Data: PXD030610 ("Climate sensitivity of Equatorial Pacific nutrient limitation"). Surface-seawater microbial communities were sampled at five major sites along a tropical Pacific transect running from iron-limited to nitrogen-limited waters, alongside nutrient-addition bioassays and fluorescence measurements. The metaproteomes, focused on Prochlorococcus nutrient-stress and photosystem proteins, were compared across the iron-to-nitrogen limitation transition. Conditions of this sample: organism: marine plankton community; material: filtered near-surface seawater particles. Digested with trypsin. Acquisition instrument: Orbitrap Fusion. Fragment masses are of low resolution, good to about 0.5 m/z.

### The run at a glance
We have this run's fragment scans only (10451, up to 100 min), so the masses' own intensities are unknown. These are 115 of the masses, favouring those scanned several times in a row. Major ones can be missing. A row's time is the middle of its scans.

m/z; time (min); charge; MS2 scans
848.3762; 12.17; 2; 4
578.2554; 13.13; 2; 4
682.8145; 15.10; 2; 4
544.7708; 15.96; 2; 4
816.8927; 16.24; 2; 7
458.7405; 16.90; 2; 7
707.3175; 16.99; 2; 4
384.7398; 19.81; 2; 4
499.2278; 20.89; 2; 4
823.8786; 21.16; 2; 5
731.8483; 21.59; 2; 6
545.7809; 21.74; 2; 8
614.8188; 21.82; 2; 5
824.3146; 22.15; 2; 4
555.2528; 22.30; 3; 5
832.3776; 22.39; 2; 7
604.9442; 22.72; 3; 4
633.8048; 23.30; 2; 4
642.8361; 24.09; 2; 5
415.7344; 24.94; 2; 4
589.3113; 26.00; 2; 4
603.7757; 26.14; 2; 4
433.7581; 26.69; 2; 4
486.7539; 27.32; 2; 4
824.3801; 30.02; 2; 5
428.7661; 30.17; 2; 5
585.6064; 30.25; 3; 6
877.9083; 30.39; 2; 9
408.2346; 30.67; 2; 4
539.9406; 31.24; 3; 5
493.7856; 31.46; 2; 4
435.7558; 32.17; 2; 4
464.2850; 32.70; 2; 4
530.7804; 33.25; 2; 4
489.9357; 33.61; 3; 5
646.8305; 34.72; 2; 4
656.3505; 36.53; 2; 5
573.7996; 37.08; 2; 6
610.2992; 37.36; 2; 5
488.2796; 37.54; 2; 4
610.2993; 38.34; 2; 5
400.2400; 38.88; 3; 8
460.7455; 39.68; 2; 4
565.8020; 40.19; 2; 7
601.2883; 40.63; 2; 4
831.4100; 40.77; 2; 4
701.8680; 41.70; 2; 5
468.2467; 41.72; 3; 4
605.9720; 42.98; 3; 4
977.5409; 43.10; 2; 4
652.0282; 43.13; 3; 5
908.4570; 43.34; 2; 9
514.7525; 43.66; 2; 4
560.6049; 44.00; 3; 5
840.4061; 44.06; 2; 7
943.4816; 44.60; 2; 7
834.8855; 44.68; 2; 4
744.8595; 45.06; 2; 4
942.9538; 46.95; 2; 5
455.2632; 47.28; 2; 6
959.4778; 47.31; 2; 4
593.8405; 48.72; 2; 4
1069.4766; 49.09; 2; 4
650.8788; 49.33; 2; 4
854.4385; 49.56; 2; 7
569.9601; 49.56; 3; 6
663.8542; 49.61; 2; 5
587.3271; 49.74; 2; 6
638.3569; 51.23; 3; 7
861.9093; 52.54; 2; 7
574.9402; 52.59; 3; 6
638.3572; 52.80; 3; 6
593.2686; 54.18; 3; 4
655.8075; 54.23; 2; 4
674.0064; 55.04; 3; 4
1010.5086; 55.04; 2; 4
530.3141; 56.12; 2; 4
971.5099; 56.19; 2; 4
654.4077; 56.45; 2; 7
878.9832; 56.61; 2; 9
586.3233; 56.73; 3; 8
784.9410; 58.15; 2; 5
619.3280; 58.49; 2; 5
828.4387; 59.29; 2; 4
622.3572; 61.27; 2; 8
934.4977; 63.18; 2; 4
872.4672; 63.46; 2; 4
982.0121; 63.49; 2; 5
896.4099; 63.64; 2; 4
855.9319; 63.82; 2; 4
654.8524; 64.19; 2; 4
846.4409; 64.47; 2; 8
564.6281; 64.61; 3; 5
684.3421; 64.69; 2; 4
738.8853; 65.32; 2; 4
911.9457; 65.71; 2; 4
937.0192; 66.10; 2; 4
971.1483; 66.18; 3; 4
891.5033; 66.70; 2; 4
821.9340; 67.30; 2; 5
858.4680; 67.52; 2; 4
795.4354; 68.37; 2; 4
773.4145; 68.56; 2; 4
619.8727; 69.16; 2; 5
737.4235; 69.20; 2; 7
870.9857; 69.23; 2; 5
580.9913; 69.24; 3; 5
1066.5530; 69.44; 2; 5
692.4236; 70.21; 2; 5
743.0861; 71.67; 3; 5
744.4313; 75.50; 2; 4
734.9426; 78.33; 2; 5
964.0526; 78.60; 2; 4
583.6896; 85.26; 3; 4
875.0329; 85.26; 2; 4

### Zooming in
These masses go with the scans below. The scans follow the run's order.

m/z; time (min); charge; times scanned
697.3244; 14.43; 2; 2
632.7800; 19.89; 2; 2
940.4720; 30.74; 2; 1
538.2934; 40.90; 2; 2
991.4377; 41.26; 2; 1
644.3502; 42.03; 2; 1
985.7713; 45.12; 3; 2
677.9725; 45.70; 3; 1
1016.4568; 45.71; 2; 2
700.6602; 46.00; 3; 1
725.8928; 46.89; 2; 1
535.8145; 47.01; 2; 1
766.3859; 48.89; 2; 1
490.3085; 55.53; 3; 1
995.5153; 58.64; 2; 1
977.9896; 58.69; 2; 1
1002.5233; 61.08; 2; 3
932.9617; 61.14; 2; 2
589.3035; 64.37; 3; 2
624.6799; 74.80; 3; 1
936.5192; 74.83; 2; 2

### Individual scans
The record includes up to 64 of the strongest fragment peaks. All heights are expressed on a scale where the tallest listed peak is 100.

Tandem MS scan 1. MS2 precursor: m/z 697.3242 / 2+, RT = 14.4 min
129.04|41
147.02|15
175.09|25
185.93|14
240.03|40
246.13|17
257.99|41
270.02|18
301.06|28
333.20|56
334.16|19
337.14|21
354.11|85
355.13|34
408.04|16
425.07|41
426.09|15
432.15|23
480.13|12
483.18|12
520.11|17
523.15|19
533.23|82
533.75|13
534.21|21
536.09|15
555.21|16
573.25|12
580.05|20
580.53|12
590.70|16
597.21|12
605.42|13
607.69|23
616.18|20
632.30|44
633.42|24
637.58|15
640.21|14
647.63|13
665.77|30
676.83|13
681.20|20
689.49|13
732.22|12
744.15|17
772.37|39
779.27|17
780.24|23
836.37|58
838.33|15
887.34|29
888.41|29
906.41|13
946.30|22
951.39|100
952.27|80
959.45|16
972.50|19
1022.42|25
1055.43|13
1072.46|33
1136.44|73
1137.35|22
Peak identities:
175.09: y(1)
240.03: b(2)-H2O
246.13: y(2)
257.99: b(2)
333.20: y(3)
354.11: b(3)-H2O
425.07: b(4)-H2O
432.15: y(4)
533.23: y(5)
597.21: b(6)-H2O
632.30: y(6)
744.15: b(7)-H2O
779.27: y(7)
836.37: y(8)
951.39: y(9)
1022.42: y(10)
1136.44: y(11)
1137.35: y(11) M+1
Leading candidate: EQNADGM[+15.9949]VTVSAR (99%)

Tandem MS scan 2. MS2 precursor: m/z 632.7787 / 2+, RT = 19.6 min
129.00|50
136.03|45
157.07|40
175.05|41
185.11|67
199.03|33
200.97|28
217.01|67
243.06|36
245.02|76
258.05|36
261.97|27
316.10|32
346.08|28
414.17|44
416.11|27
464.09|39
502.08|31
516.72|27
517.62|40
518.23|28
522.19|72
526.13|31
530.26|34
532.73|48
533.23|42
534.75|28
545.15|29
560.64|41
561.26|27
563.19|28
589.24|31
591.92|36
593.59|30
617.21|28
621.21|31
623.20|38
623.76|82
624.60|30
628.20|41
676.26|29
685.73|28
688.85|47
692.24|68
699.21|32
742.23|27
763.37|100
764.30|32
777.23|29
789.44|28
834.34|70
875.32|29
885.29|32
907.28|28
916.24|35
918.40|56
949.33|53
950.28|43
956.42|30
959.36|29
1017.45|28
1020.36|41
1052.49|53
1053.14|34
Peak identities:
157.07: y(1)-H2O
175.05: y(1)
217.01: a(2)
245.02: b(2)
316.10: b(3)
502.08: b(5)
522.19: y(4)
545.15: a(6)
621.21: y(5)
623.76: p-H2O(2+)
692.24: y(6)
763.37: y(7)
764.30: y(7) M+1
834.34: y(8)
949.33: y(9)
1020.36: y(10)
Leading candidate: DEADAAAVEAM[+15.9949]R (99%)

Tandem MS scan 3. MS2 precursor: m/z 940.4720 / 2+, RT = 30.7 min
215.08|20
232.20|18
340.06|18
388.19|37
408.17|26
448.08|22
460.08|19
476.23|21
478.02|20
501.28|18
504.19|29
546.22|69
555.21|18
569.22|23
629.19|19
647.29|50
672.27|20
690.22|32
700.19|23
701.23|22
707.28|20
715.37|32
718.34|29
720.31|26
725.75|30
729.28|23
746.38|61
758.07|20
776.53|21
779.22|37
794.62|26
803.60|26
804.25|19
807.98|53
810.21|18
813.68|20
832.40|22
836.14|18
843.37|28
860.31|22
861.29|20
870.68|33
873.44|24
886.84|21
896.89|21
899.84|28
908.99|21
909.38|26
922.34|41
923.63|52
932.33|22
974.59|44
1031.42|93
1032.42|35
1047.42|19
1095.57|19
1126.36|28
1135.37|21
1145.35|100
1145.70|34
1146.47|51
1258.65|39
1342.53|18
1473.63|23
Peak identities:
215.08: y(2)-NH3
232.20: y(2)
388.19: y(4)
504.19: b(5)-NH3
546.22: y(6)
647.29: y(7)
707.28: a(7)
718.34: b(7)-NH3
746.38: y(8)
832.40: b(8)-NH3
843.37: y(9)-NH3
860.31: y(9)
974.59: y(10)
1031.42: y(11)
1032.42: y(11) M+1
1145.35: y(12)
1258.65: y(13)
1473.63: y(15)
Leading candidate: VGSYNTLNGNNVTGTGVGR (99%)

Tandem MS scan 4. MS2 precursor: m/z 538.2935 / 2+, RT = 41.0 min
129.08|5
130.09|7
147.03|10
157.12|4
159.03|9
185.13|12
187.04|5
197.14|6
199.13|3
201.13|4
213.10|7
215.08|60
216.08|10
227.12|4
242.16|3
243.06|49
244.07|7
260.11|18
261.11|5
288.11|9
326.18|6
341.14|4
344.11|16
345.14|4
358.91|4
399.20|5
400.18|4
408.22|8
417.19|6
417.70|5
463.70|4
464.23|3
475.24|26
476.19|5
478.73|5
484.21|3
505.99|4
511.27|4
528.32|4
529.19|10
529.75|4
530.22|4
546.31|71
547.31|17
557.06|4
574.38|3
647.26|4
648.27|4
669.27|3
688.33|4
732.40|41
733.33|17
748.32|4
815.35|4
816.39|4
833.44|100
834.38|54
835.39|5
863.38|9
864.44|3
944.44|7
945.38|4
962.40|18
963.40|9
Peak identities:
129.08: y(1)-H2O
130.09: y(1)-NH3
147.03: y(1)
159.03: Imm-W
215.08: a(2)
242.16: y(2)-H2O
243.06: b(2)
260.11: y(2)
326.18: b(3)-H2O
344.11: b(3)
417.19: y(7)(2+)
475.24: y(4)
476.19: y(4) M+1
528.32: y(5)-H2O
546.31: y(5)
547.31: y(5) M+1
688.33: b(6)
732.40: y(6)
733.33: y(6) M+1
815.35: y(7)-H2O
833.44: y(7)
834.38: y(7) M+1
944.44: y(8)-H2O
962.40: y(8)
963.40: y(8) M+1
Leading candidate: LETWASQLK (99%)

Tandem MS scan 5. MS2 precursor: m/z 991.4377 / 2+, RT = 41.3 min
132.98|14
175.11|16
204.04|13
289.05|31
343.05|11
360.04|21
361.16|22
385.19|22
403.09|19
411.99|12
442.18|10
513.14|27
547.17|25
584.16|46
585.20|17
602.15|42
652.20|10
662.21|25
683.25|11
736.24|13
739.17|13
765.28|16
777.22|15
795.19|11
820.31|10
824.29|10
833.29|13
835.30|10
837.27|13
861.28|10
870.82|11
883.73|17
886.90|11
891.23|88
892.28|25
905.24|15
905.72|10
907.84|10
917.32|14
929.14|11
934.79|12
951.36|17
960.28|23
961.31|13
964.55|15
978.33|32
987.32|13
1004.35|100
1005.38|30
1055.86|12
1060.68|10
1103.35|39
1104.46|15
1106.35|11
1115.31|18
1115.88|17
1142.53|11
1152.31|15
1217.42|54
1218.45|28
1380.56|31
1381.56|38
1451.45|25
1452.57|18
Peak identities:
175.11: y(1)
343.05: y(3)-H2O
361.16: y(3)
403.09: b(3)
513.14: b(4)-H2O
547.17: y(5)
584.16: b(5)-H2O
602.15: b(5)
662.21: y(6)
765.28: b(6)
777.22: y(7)
861.28: b(7)-H2O
891.23: y(8)
892.28: y(8) M+1
960.28: b(8)-H2O
978.33: b(8)
987.32: y(9)-NH3
1004.35: y(9)
1005.38: y(9) M+1
1103.35: y(10)
1104.46: y(10) M+1
1217.42: y(11)
1218.45: y(11) M+1
1380.56: y(12)
1451.45: y(13)
1452.57: y(13) M+1
Leading candidate: EIC[+57.0215]QAYNVLNDDGEADR (99%)

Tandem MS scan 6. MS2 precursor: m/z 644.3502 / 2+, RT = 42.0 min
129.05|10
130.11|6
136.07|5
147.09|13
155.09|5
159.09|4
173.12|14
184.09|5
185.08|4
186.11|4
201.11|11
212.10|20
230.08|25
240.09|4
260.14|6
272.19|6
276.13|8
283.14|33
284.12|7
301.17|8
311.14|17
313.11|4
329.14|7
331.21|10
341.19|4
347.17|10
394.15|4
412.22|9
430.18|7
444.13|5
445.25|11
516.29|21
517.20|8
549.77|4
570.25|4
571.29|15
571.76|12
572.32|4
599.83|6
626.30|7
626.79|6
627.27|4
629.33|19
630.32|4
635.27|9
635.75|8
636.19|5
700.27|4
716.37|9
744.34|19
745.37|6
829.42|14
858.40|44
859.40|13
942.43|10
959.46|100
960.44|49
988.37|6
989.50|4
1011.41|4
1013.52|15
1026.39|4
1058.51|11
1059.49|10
Peak identities:
129.05: b(2)
147.09: y(1)
212.10: b(3)-H2O
230.08: b(3)
260.14: y(2)
301.17: a(4)
311.14: b(4)-H2O
313.11: y(3)-H2O
329.14: b(4)
331.21: y(3)
412.22: b(5)-H2O
430.18: b(5)
445.25: y(4)
516.29: y(5)
517.20: y(5) M+1
629.33: y(6)
630.32: y(6) M+1
635.27: p-H2O(2+)
744.34: y(7)
745.37: y(7) M+1
858.40: y(8)
859.40: y(8) M+1
942.43: y(9)-NH3
959.46: y(9)
960.44: y(9) M+1
1011.41: b(11)-NH3
1058.51: y(10)
Leading candidate: AGTVTNDIANAIK (99%)

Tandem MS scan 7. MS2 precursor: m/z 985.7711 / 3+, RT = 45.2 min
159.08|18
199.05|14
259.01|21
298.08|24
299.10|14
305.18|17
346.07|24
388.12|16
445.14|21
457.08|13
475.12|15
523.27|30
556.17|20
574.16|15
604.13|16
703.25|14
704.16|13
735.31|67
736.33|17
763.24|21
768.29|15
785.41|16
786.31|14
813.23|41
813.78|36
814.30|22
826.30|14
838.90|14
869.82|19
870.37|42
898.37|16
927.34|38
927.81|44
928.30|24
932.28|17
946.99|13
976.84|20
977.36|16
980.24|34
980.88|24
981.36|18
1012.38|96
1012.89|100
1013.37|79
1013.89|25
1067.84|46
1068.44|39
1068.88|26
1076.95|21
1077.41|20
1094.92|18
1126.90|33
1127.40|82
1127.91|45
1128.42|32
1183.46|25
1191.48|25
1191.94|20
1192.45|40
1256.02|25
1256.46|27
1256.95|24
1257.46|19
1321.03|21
Peak identities:
159.08: a(2)
298.08: b(3)-H2O
305.18: y(3)
445.14: b(4)
523.27: y(5)
556.17: b(5)-H2O
574.16: b(5)
703.25: b(6)
735.31: y(7)
736.33: y(7) M+1
813.23: y(15)(2+)
870.37: y(16)(2+)
898.37: y(8)
927.81: y(17)(2+)
932.28: b(8)
1012.89: y(19)(2+)
1076.95: y(20)(2+)
1127.40: y(21)(2+)
1191.48: y(22)(2+)
1256.46: y(23)(2+)
1321.03: y(24)(2+)
Leading candidate: VSEEEETQGLDIGEHGM[+15.9949]EAYPDFASAK (99%)

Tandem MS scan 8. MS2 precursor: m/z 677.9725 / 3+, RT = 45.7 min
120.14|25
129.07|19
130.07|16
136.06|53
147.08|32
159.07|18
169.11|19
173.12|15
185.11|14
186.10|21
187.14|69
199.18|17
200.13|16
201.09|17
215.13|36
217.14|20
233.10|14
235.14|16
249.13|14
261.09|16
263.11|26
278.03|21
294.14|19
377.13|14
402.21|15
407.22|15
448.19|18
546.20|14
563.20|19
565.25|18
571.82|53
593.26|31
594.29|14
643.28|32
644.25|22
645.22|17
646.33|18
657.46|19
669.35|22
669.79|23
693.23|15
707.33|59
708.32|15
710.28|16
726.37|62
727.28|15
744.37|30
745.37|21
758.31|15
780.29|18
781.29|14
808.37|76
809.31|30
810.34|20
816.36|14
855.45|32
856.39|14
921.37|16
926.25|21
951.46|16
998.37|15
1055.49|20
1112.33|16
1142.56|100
Peak identities:
120.14: Imm-F
129.07: y(1)-H2O
147.08: y(1)
235.14: a(2)
263.11: b(2)
294.14: y(2)
377.13: b(3)
407.22: y(3)
448.19: b(4)
546.20: b(5)-NH3
563.20: b(5)
593.26: y(5)
594.29: y(5) M+1
693.23: b(6)-NH3
707.33: y(6)
708.32: y(6) M+1
710.28: b(6)
726.37: y(13)-H2O(2+)
808.37: y(7)
809.31: y(7) M+1
921.37: y(8)
926.25: b(8)
Leading candidate: FDNADFTDANLTNGELM[+15.9949]K (99%)

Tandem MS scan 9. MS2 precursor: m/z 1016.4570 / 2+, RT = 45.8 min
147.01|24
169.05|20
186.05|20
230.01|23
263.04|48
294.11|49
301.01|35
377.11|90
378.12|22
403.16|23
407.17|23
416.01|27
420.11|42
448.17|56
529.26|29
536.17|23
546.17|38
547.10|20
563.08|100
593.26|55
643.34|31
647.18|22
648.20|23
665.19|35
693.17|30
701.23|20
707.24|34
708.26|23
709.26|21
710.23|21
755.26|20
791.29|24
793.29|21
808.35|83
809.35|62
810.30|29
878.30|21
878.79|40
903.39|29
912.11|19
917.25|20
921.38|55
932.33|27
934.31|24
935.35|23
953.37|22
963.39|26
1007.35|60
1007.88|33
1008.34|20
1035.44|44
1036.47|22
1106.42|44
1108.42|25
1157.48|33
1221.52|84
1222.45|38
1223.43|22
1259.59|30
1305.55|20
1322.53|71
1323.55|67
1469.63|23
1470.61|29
The same neutral mass as scan 8, at another charge and at about the same time. The peaks in common include that scan's b(6), y(1), y(2), y(3), y(5), y(6), y(7) and y(8).
Peak identities:
147.01: y(1)
263.04: b(2)
294.11: y(2)
377.11: b(3)
378.12: b(3) M+1
407.17: y(3)
420.11: a(4)
448.17: b(4)
536.17: y(4)
546.17: b(5)-NH3
563.08: b(5)
593.26: y(5)
693.17: b(6)-NH3
707.24: y(6)
710.23: b(6)
791.29: y(7)-NH3
793.29: b(7)-H2O
808.35: y(7)
903.39: y(8)-H2O
921.38: y(8)
1007.35: p-H2O(2+)
1035.44: y(9)
1036.47: y(9) M+1
1106.42: y(10)
1221.52: y(11)
1222.45: y(11) M+1
1305.55: y(12)-NH3
1322.53: y(12)
1323.55: y(12) M+1
1469.63: y(13)
Leading candidate: FDNADFTDANLTNGELM[+15.9949]K (99%)

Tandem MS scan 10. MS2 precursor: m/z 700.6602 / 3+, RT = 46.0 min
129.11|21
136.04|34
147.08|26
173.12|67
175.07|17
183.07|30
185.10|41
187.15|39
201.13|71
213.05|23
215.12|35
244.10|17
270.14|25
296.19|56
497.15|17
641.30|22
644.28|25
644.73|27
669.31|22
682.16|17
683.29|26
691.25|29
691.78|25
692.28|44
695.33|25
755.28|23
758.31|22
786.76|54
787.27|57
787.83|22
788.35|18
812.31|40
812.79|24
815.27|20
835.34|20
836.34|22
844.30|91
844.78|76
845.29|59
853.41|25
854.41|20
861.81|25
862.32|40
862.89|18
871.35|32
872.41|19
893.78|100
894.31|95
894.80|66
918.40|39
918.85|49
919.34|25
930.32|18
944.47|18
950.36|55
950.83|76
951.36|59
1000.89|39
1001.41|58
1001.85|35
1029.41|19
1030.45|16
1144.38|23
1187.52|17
Peak identities:
129.11: y(1)-H2O
147.08: y(1)
173.12: a(2)
183.07: b(2)-H2O or y(3)(2+)
201.13: b(2)
296.19: b(3)-H2O
641.30: y(5) or y(11)(2+)
644.28: a(7)
758.31: y(13)(2+)
787.27: y(14)(2+)
815.27: y(7)
844.30: y(15)(2+)
893.78: y(16)(2+)
930.32: y(8)
950.83: y(17)(2+)
1001.41: y(18)(2+)
1029.41: y(9)
1144.38: y(10)
Leading candidate: VTLVDGSFHDVDSSEM[+15.9949]AFK (99%)

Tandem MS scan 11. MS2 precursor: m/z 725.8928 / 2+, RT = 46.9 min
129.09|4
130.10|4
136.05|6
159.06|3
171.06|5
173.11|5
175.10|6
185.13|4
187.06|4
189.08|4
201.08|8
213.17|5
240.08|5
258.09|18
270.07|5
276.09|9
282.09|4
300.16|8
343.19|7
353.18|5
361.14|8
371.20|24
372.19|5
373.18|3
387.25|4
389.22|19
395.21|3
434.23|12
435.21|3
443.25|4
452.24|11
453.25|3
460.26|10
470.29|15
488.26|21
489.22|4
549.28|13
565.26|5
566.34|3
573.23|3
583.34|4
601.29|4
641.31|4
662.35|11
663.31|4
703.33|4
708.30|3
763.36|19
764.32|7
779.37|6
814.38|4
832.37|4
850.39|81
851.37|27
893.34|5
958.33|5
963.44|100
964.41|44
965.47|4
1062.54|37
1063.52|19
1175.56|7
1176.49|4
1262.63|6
Peak identities:
171.06: b(2)-H2O
175.10: y(1)
189.08: b(2)
258.09: b(3)-H2O
276.09: b(3)
361.14: a(4)
371.20: b(4)-H2O
389.22: b(4)
434.23: y(4)
435.21: y(4) M+1
460.26: a(5)
470.29: b(5)-H2O
488.26: b(5)
489.22: b(5) M+1
549.28: y(5)
573.23: a(6)
583.34: b(6)-H2O
601.29: b(6)
662.35: y(6)
663.31: y(6) M+1
763.36: y(7)
764.32: y(7) M+1
832.37: y(8)-H2O
850.39: y(8)
851.37: y(8) M+1
963.44: y(9)
964.41: y(9) M+1
1062.54: y(10)
1063.52: y(10) M+1
1175.56: y(11)
1176.49: y(11) M+1
1262.63: y(12)
Leading candidate: TSSLVISTLDSTAR (99%)

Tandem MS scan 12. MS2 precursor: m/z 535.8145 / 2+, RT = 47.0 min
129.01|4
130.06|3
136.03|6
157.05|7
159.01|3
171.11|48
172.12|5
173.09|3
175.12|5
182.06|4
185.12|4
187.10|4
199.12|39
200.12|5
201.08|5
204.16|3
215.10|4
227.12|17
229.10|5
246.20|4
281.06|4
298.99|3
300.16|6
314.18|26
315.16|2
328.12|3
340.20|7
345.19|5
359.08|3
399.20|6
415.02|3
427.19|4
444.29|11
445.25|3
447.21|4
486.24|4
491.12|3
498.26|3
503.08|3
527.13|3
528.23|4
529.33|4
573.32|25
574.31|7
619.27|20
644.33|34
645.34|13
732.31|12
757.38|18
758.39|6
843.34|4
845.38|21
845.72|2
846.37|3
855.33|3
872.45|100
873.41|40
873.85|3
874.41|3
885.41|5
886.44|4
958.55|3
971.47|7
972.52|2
Peak identities:
157.05: y(1)-H2O
171.11: a(2)
175.12: y(1)
199.12: b(2)
229.10: y(2)-NH3
246.20: y(2)
314.18: b(3)
328.12: y(3)-NH3
345.19: y(3)
399.20: a(4)
444.29: y(4)
445.25: y(4) M+1
486.24: y(9)(2+)
498.26: b(5)
573.32: y(5)
574.31: y(5) M+1
644.33: y(6)
645.34: y(6) M+1
757.38: y(7)
758.39: y(7) M+1
872.45: y(8)
873.41: y(8) M+1
971.47: y(9)
972.52: y(9) M+1
Leading candidate: VVDLAEVVAR (99%)

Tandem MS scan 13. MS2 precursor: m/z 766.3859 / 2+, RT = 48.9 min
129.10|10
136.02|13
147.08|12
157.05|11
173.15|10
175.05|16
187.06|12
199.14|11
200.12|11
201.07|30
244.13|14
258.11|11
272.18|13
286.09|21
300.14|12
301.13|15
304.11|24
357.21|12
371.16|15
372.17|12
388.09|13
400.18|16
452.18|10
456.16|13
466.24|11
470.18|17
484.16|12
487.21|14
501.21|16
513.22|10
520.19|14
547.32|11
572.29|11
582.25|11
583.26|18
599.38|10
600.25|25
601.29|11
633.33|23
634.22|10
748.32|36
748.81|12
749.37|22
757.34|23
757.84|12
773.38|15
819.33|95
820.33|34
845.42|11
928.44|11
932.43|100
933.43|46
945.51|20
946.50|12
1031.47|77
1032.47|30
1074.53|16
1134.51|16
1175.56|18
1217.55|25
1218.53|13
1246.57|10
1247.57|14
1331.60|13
Peak identities:
157.05: y(1)-H2O
173.15: a(2)
175.05: y(1)
201.07: b(2)
286.09: y(2)-H2O
304.11: y(2)
372.17: b(4)
484.16: b(5)-NH3
501.21: b(5)
520.19: y(4)
572.29: a(6)
582.25: b(6)-H2O
583.26: b(6)-NH3
600.25: b(6)
601.29: b(6) M+1
633.33: y(5)
634.22: y(5) M+1
748.32: y(6)
757.34: p-H2O(2+)
819.33: y(7)
820.33: y(7) M+1
932.43: y(8)
933.43: y(8) M+1
1031.47: y(9)
1032.47: y(9) M+1
1217.55: y(11)
1218.53: y(11) M+1
1331.60: y(12)
Leading candidate: ISNGEVIADLTDER (99%)

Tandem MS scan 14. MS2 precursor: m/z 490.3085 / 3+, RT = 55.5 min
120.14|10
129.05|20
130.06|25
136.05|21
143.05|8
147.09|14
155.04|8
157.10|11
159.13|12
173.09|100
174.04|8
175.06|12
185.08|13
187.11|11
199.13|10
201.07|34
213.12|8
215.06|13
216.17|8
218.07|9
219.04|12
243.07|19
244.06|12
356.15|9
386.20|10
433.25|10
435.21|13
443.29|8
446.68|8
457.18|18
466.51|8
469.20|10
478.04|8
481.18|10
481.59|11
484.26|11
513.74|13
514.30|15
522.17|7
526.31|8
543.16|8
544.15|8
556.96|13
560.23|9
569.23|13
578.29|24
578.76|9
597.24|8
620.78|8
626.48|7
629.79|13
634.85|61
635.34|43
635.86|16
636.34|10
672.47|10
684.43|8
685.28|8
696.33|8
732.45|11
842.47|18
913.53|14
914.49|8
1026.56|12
Peak identities:
129.05: y(1)-H2O
130.06: y(1)-NH3
147.09: y(1)
173.09: a(2)
201.07: b(2)
218.07: y(2)
386.20: y(11)(3+)
443.29: b(4)
457.18: y(9)(2+)
484.26: p-H2O(3+)
514.30: y(10)(2+)
526.31: y(5)-H2O
544.15: y(5)
578.29: y(11)(2+)
634.85: y(12)(2+)
672.47: y(6)
684.43: b(7) or y(13)(2+)
842.47: y(8)
913.53: y(9)
914.49: y(9) M+1
1026.56: y(10)
Leading candidate: TVLELAGIKNVLAK (99%)

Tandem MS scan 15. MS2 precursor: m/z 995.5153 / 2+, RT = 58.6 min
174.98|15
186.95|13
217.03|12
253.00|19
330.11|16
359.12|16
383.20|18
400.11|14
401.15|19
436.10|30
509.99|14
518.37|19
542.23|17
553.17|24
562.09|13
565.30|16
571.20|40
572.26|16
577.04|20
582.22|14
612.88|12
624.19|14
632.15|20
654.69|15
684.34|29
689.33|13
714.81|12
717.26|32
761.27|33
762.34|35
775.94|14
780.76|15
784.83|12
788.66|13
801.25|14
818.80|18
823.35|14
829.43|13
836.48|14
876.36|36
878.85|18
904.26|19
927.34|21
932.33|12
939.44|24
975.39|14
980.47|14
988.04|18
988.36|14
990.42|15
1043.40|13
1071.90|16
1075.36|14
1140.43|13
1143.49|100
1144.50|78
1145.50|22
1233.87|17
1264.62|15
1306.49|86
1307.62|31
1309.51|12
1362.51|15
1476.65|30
Peak identities:
174.98: y(1)
383.20: b(4)-H2O
401.15: b(4)
436.10: y(4)
553.17: b(6)-H2O
571.20: b(6)
684.34: b(7)
761.27: y(7)
829.43: b(8)-H2O
876.36: y(8)
975.39: y(9)
1143.49: y(11)
1144.50: y(11) M+1
1306.49: y(12)
1307.62: y(12) M+1
1476.65: y(14)
Leading candidate: AISELGIYPAVDPLDSSSR (99%)

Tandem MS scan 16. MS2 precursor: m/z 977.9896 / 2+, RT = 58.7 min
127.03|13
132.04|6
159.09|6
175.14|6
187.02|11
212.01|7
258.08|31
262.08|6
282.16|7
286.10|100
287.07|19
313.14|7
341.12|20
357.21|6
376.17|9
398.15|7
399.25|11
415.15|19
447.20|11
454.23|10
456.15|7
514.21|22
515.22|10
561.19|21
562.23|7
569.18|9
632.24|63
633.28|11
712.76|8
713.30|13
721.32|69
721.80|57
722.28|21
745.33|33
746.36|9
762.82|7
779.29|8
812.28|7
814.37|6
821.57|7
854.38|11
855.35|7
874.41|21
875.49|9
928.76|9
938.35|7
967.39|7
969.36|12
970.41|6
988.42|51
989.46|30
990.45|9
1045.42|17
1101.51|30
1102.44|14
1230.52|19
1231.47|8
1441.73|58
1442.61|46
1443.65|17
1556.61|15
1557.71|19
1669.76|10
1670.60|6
Peak identities:
159.09: Imm-W
175.14: y(1)
258.08: a(2)
262.08: y(2)
286.10: b(2)
376.17: y(3)
399.25: b(3)
447.20: y(4)
514.21: b(4)
515.22: b(4) M+1
561.19: y(5)
562.23: y(5) M+1
632.24: y(6)
633.28: y(6) M+1
721.32: y(13)(2+)
745.33: y(7)
746.36: y(7) M+1
779.29: y(14)(2+)
854.38: b(7)
855.35: b(7) M+1
874.41: y(8)
875.49: y(8) M+1
967.39: b(8)
988.42: y(9)
989.46: y(9) M+1
1101.51: y(10)
1102.44: y(10) M+1
1230.52: y(11)
1231.47: y(11) M+1
1441.73: y(13)
1442.61: y(13) M+1
1556.61: y(14)
1669.76: y(15)
1670.60: y(15) M+1
Leading candidate: VWLDPNEINEIANANSR (99%)

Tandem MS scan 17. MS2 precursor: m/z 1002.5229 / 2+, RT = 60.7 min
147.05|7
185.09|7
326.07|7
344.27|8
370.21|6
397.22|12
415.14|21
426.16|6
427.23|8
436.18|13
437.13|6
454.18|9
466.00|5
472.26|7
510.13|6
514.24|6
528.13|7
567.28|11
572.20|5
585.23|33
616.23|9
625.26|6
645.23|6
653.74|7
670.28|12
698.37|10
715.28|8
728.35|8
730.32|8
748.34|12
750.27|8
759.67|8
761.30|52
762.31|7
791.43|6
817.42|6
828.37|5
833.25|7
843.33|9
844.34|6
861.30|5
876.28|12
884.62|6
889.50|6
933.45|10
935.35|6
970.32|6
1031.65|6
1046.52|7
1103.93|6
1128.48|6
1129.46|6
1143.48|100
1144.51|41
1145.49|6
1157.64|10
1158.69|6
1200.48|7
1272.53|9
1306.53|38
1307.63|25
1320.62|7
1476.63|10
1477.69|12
Against scan 15, this peptide measures about 14.02 Da heavier. Shared peaks include that scan's y(4), y(7), y(8), y(11), y(12) and y(14). Shifted by that mass: scan 15's b(4) to 415.14, b(6) to 585.23, b(7) to 698.37.
Peak identities:
185.09: b(2)
397.22: b(4)-H2O
415.14: b(4)
436.18: y(4)
510.13: b(5)-H2O
528.13: b(5)
567.28: b(6)-H2O
572.20: y(11)(2+)
585.23: b(6)
653.74: y(12)(2+)
670.28: a(7)
698.37: b(7)
761.30: y(7)
762.31: y(7) M+1
843.33: b(8)-H2O
861.30: b(8)
876.28: y(8)
1046.52: y(10)
1128.48: b(11)
1143.48: y(11)
1144.51: y(11) M+1
1306.53: y(12)
1307.63: y(12) M+1
1476.63: y(14)
Leading candidate: AISE[+14.0157]LGIYPAVDPLDSSSR (85%)

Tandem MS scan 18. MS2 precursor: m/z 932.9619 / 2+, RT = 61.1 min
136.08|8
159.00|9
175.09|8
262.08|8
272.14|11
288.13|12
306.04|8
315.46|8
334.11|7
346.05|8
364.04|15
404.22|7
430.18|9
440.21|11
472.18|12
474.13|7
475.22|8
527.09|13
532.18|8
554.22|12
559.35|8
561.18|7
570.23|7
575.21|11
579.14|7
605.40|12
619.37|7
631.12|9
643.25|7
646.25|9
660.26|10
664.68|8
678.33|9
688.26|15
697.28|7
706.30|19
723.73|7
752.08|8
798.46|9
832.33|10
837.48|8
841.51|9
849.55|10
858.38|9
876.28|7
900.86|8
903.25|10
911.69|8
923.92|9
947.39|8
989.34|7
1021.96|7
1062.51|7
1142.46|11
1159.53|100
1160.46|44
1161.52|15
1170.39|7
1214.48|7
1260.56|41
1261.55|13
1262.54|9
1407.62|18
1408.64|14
Peak identities:
159.00: Imm-W
175.09: y(1)
262.08: y(2)
272.14: b(3)
430.18: a(4)
440.21: b(4)-H2O
575.21: y(5)
605.40: b(5)
678.33: a(6)
688.26: b(6)-H2O
706.30: b(6)
832.33: y(7)
923.92: p-H2O(2+)
947.39: y(8)
1062.51: y(9)
1142.46: y(10)-NH3
1159.53: y(10)
1160.46: y(10) M+1
1260.56: y(11)
1261.55: y(11) M+1
1407.62: y(12)
1408.64: y(12) M+1
Leading candidate: GLTWFTPDDEQTLVSR (99%)

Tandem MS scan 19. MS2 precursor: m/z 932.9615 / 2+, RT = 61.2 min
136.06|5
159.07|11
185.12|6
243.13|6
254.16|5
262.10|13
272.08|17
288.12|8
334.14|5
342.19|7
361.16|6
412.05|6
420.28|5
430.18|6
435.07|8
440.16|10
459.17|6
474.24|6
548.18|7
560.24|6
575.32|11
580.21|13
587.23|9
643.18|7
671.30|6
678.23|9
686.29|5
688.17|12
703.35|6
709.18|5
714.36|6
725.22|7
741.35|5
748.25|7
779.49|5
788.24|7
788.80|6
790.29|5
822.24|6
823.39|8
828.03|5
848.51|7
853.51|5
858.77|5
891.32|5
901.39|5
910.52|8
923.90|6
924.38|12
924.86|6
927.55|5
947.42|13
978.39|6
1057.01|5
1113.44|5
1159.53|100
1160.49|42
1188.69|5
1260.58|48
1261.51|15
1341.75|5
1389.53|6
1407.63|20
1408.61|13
Same precursor as scan 18 and at about the same time. The peaks in common include scan 18's b(3), y(2), y(5), y(8), y(10), y(11) and y(12).
Peak identities:
159.07: Imm-W
254.16: b(3)-H2O
262.10: y(2)
272.08: b(3)
361.16: y(3)
430.18: a(4)
440.16: b(4)-H2O
474.24: y(4)
575.32: y(5)
580.21: y(10)(2+)
587.23: b(5)-H2O
678.23: a(6)
686.29: y(6)-NH3
688.17: b(6)-H2O
703.35: y(6)
901.39: b(8)-NH3
923.90: p-H2O(2+)
947.42: y(8)
1159.53: y(10)
1160.49: y(10) M+1
1260.58: y(11)
1261.51: y(11) M+1
1389.53: y(12)-H2O
1407.63: y(12)
1408.61: y(12) M+1
Leading candidate: GLTWFTPDDEQTLVSR (99%)

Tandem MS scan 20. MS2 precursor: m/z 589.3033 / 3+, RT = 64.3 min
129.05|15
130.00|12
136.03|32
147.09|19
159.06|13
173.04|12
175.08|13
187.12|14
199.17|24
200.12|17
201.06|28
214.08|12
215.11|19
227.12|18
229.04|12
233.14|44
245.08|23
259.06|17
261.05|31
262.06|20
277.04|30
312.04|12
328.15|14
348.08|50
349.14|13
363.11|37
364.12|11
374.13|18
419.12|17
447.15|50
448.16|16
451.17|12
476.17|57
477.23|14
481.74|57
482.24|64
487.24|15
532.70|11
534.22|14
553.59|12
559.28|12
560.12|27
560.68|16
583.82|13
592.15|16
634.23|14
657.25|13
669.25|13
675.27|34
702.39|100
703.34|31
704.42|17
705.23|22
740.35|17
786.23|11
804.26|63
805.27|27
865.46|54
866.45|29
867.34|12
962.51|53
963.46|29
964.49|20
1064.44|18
Peak identities:
129.05: y(1)-H2O
136.03: Imm-Y
147.09: y(1)
245.08: y(2)-NH3
259.06: b(2)-H2O
262.06: y(2)
277.04: b(2)
348.08: b(3)
363.11: y(3)
364.12: y(3) M+1
419.12: a(4)
447.15: b(4)
448.16: b(4) M+1
451.17: b(8)(2+)
476.17: y(4)
477.23: y(4) M+1
482.24: y(8)(2+)
532.70: b(9)(2+)
560.12: b(5)
657.25: b(6)-H2O
675.27: b(6)
702.39: y(6)
703.34: y(6) M+1
804.26: b(7)
805.27: b(7) M+1
865.46: y(7)
866.45: y(7) M+1
962.51: y(8)
963.46: y(8) M+1
1064.44: b(9)
Leading candidate: M[+15.9949]EAVLDEPYILLTDK (99%)

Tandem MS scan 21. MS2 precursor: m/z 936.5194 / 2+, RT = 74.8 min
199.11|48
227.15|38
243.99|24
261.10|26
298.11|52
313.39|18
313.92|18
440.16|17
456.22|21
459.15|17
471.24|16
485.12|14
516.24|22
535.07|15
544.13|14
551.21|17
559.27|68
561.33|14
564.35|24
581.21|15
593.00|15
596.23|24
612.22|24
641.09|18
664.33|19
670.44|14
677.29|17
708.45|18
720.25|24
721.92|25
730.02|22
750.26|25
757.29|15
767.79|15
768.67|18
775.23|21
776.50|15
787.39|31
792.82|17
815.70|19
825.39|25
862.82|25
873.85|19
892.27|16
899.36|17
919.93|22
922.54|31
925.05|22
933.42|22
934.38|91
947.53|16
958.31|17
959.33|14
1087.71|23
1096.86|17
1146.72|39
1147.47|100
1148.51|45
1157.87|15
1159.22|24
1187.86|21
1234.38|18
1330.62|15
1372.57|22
Peak identities:
199.11: a(2)
227.15: b(2)
261.10: y(2)
298.11: b(3)
456.22: a(5)
559.27: y(5)
612.22: b(6)
787.39: y(7)
934.38: y(8)
1147.47: y(10)
1148.51: y(10) M+1
Leading candidate: LIAADQLNVFDILNANK (99%)

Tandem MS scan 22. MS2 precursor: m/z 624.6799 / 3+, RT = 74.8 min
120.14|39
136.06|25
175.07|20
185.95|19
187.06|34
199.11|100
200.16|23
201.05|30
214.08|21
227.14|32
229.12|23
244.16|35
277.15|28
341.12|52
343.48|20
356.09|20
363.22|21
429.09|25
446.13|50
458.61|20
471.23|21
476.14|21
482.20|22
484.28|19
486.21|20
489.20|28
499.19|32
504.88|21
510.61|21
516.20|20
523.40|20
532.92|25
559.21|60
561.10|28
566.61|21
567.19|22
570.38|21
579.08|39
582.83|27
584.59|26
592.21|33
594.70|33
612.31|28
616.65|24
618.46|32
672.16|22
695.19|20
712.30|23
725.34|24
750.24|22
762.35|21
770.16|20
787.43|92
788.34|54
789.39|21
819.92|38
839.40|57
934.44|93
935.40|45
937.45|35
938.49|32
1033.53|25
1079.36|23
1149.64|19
The same neutral mass as scan 21, in a different charge state and at about the same time. The peaks in common include that scan's b(2), b(6), y(5), y(7) and y(8).
Peak identities:
120.14: Imm-F
199.11: a(2)
227.14: b(2)
446.13: y(4)
484.28: b(5)
559.21: y(5)
612.31: b(6)
695.19: y(12)(2+)
725.34: b(7)
787.43: y(7)
788.34: y(7) M+1
839.40: b(8)
934.44: y(8)
935.40: y(8) M+1
1033.53: y(9)
Leading candidate: LIAADQLNVFDILNANK (99%)

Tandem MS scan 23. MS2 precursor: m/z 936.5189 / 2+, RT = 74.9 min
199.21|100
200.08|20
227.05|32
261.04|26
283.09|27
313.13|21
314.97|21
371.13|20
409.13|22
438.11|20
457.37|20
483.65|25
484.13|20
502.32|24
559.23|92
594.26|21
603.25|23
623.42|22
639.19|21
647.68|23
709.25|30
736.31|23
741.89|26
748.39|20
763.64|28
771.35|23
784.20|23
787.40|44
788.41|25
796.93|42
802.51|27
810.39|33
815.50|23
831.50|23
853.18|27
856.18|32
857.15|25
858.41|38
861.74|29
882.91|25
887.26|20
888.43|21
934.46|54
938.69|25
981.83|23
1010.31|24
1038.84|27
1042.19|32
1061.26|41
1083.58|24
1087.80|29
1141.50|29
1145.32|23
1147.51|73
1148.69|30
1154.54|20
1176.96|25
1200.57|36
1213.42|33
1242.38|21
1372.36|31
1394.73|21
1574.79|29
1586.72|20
The same precursor as scan 21 and at about the same time. The peaks in common include that scan's b(2), y(2), y(5), y(7), y(8) and y(10).
Peak identities:
199.21: a(2)
227.05: b(2)
261.04: y(2)
484.13: b(5)
559.23: y(5)
594.26: b(6)-H2O
787.40: y(7)
788.41: y(7) M+1
934.46: y(8)
1147.51: y(10)
1148.69: y(10) M+1
1200.57: b(11)
1574.79: y(14)
Leading candidate: LIAADQLNVFDILNANK (99%)

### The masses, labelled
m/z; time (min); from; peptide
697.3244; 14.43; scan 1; EQNADGM[+15.9949]VTVSAR
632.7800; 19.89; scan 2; DEADAAAVEAM[+15.9949]R
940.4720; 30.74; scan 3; VGSYNTLNGNNVTGTGVGR
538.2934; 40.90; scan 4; LETWASQLK
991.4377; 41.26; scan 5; EIC[+57.0215]QAYNVLNDDGEADR
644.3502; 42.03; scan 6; AGTVTNDIANAIK
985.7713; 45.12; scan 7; VSEEEETQGLDIGEHGM[+15.9949]EAYPDFASAK
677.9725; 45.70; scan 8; FDNADFTDANLTNGELM[+15.9949]K
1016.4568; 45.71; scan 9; FDNADFTDANLTNGELM[+15.9949]K
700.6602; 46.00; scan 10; VTLVDGSFHDVDSSEM[+15.9949]AFK
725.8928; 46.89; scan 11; TSSLVISTLDSTAR
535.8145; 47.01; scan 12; VVDLAEVVAR
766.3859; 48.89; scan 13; ISNGEVIADLTDER
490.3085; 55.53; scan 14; TVLELAGIKNVLAK
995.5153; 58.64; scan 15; AISELGIYPAVDPLDSSSR
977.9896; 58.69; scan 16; VWLDPNEINEIANANSR
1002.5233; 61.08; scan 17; AISE[+14.0157]LGIYPAVDPLDSSSR
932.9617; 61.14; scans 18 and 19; GLTWFTPDDEQTLVSR
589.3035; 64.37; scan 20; M[+15.9949]EAVLDEPYILLTDK
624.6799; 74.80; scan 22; LIAADQLNVFDILNANK
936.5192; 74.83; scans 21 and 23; LIAADQLNVFDILNANK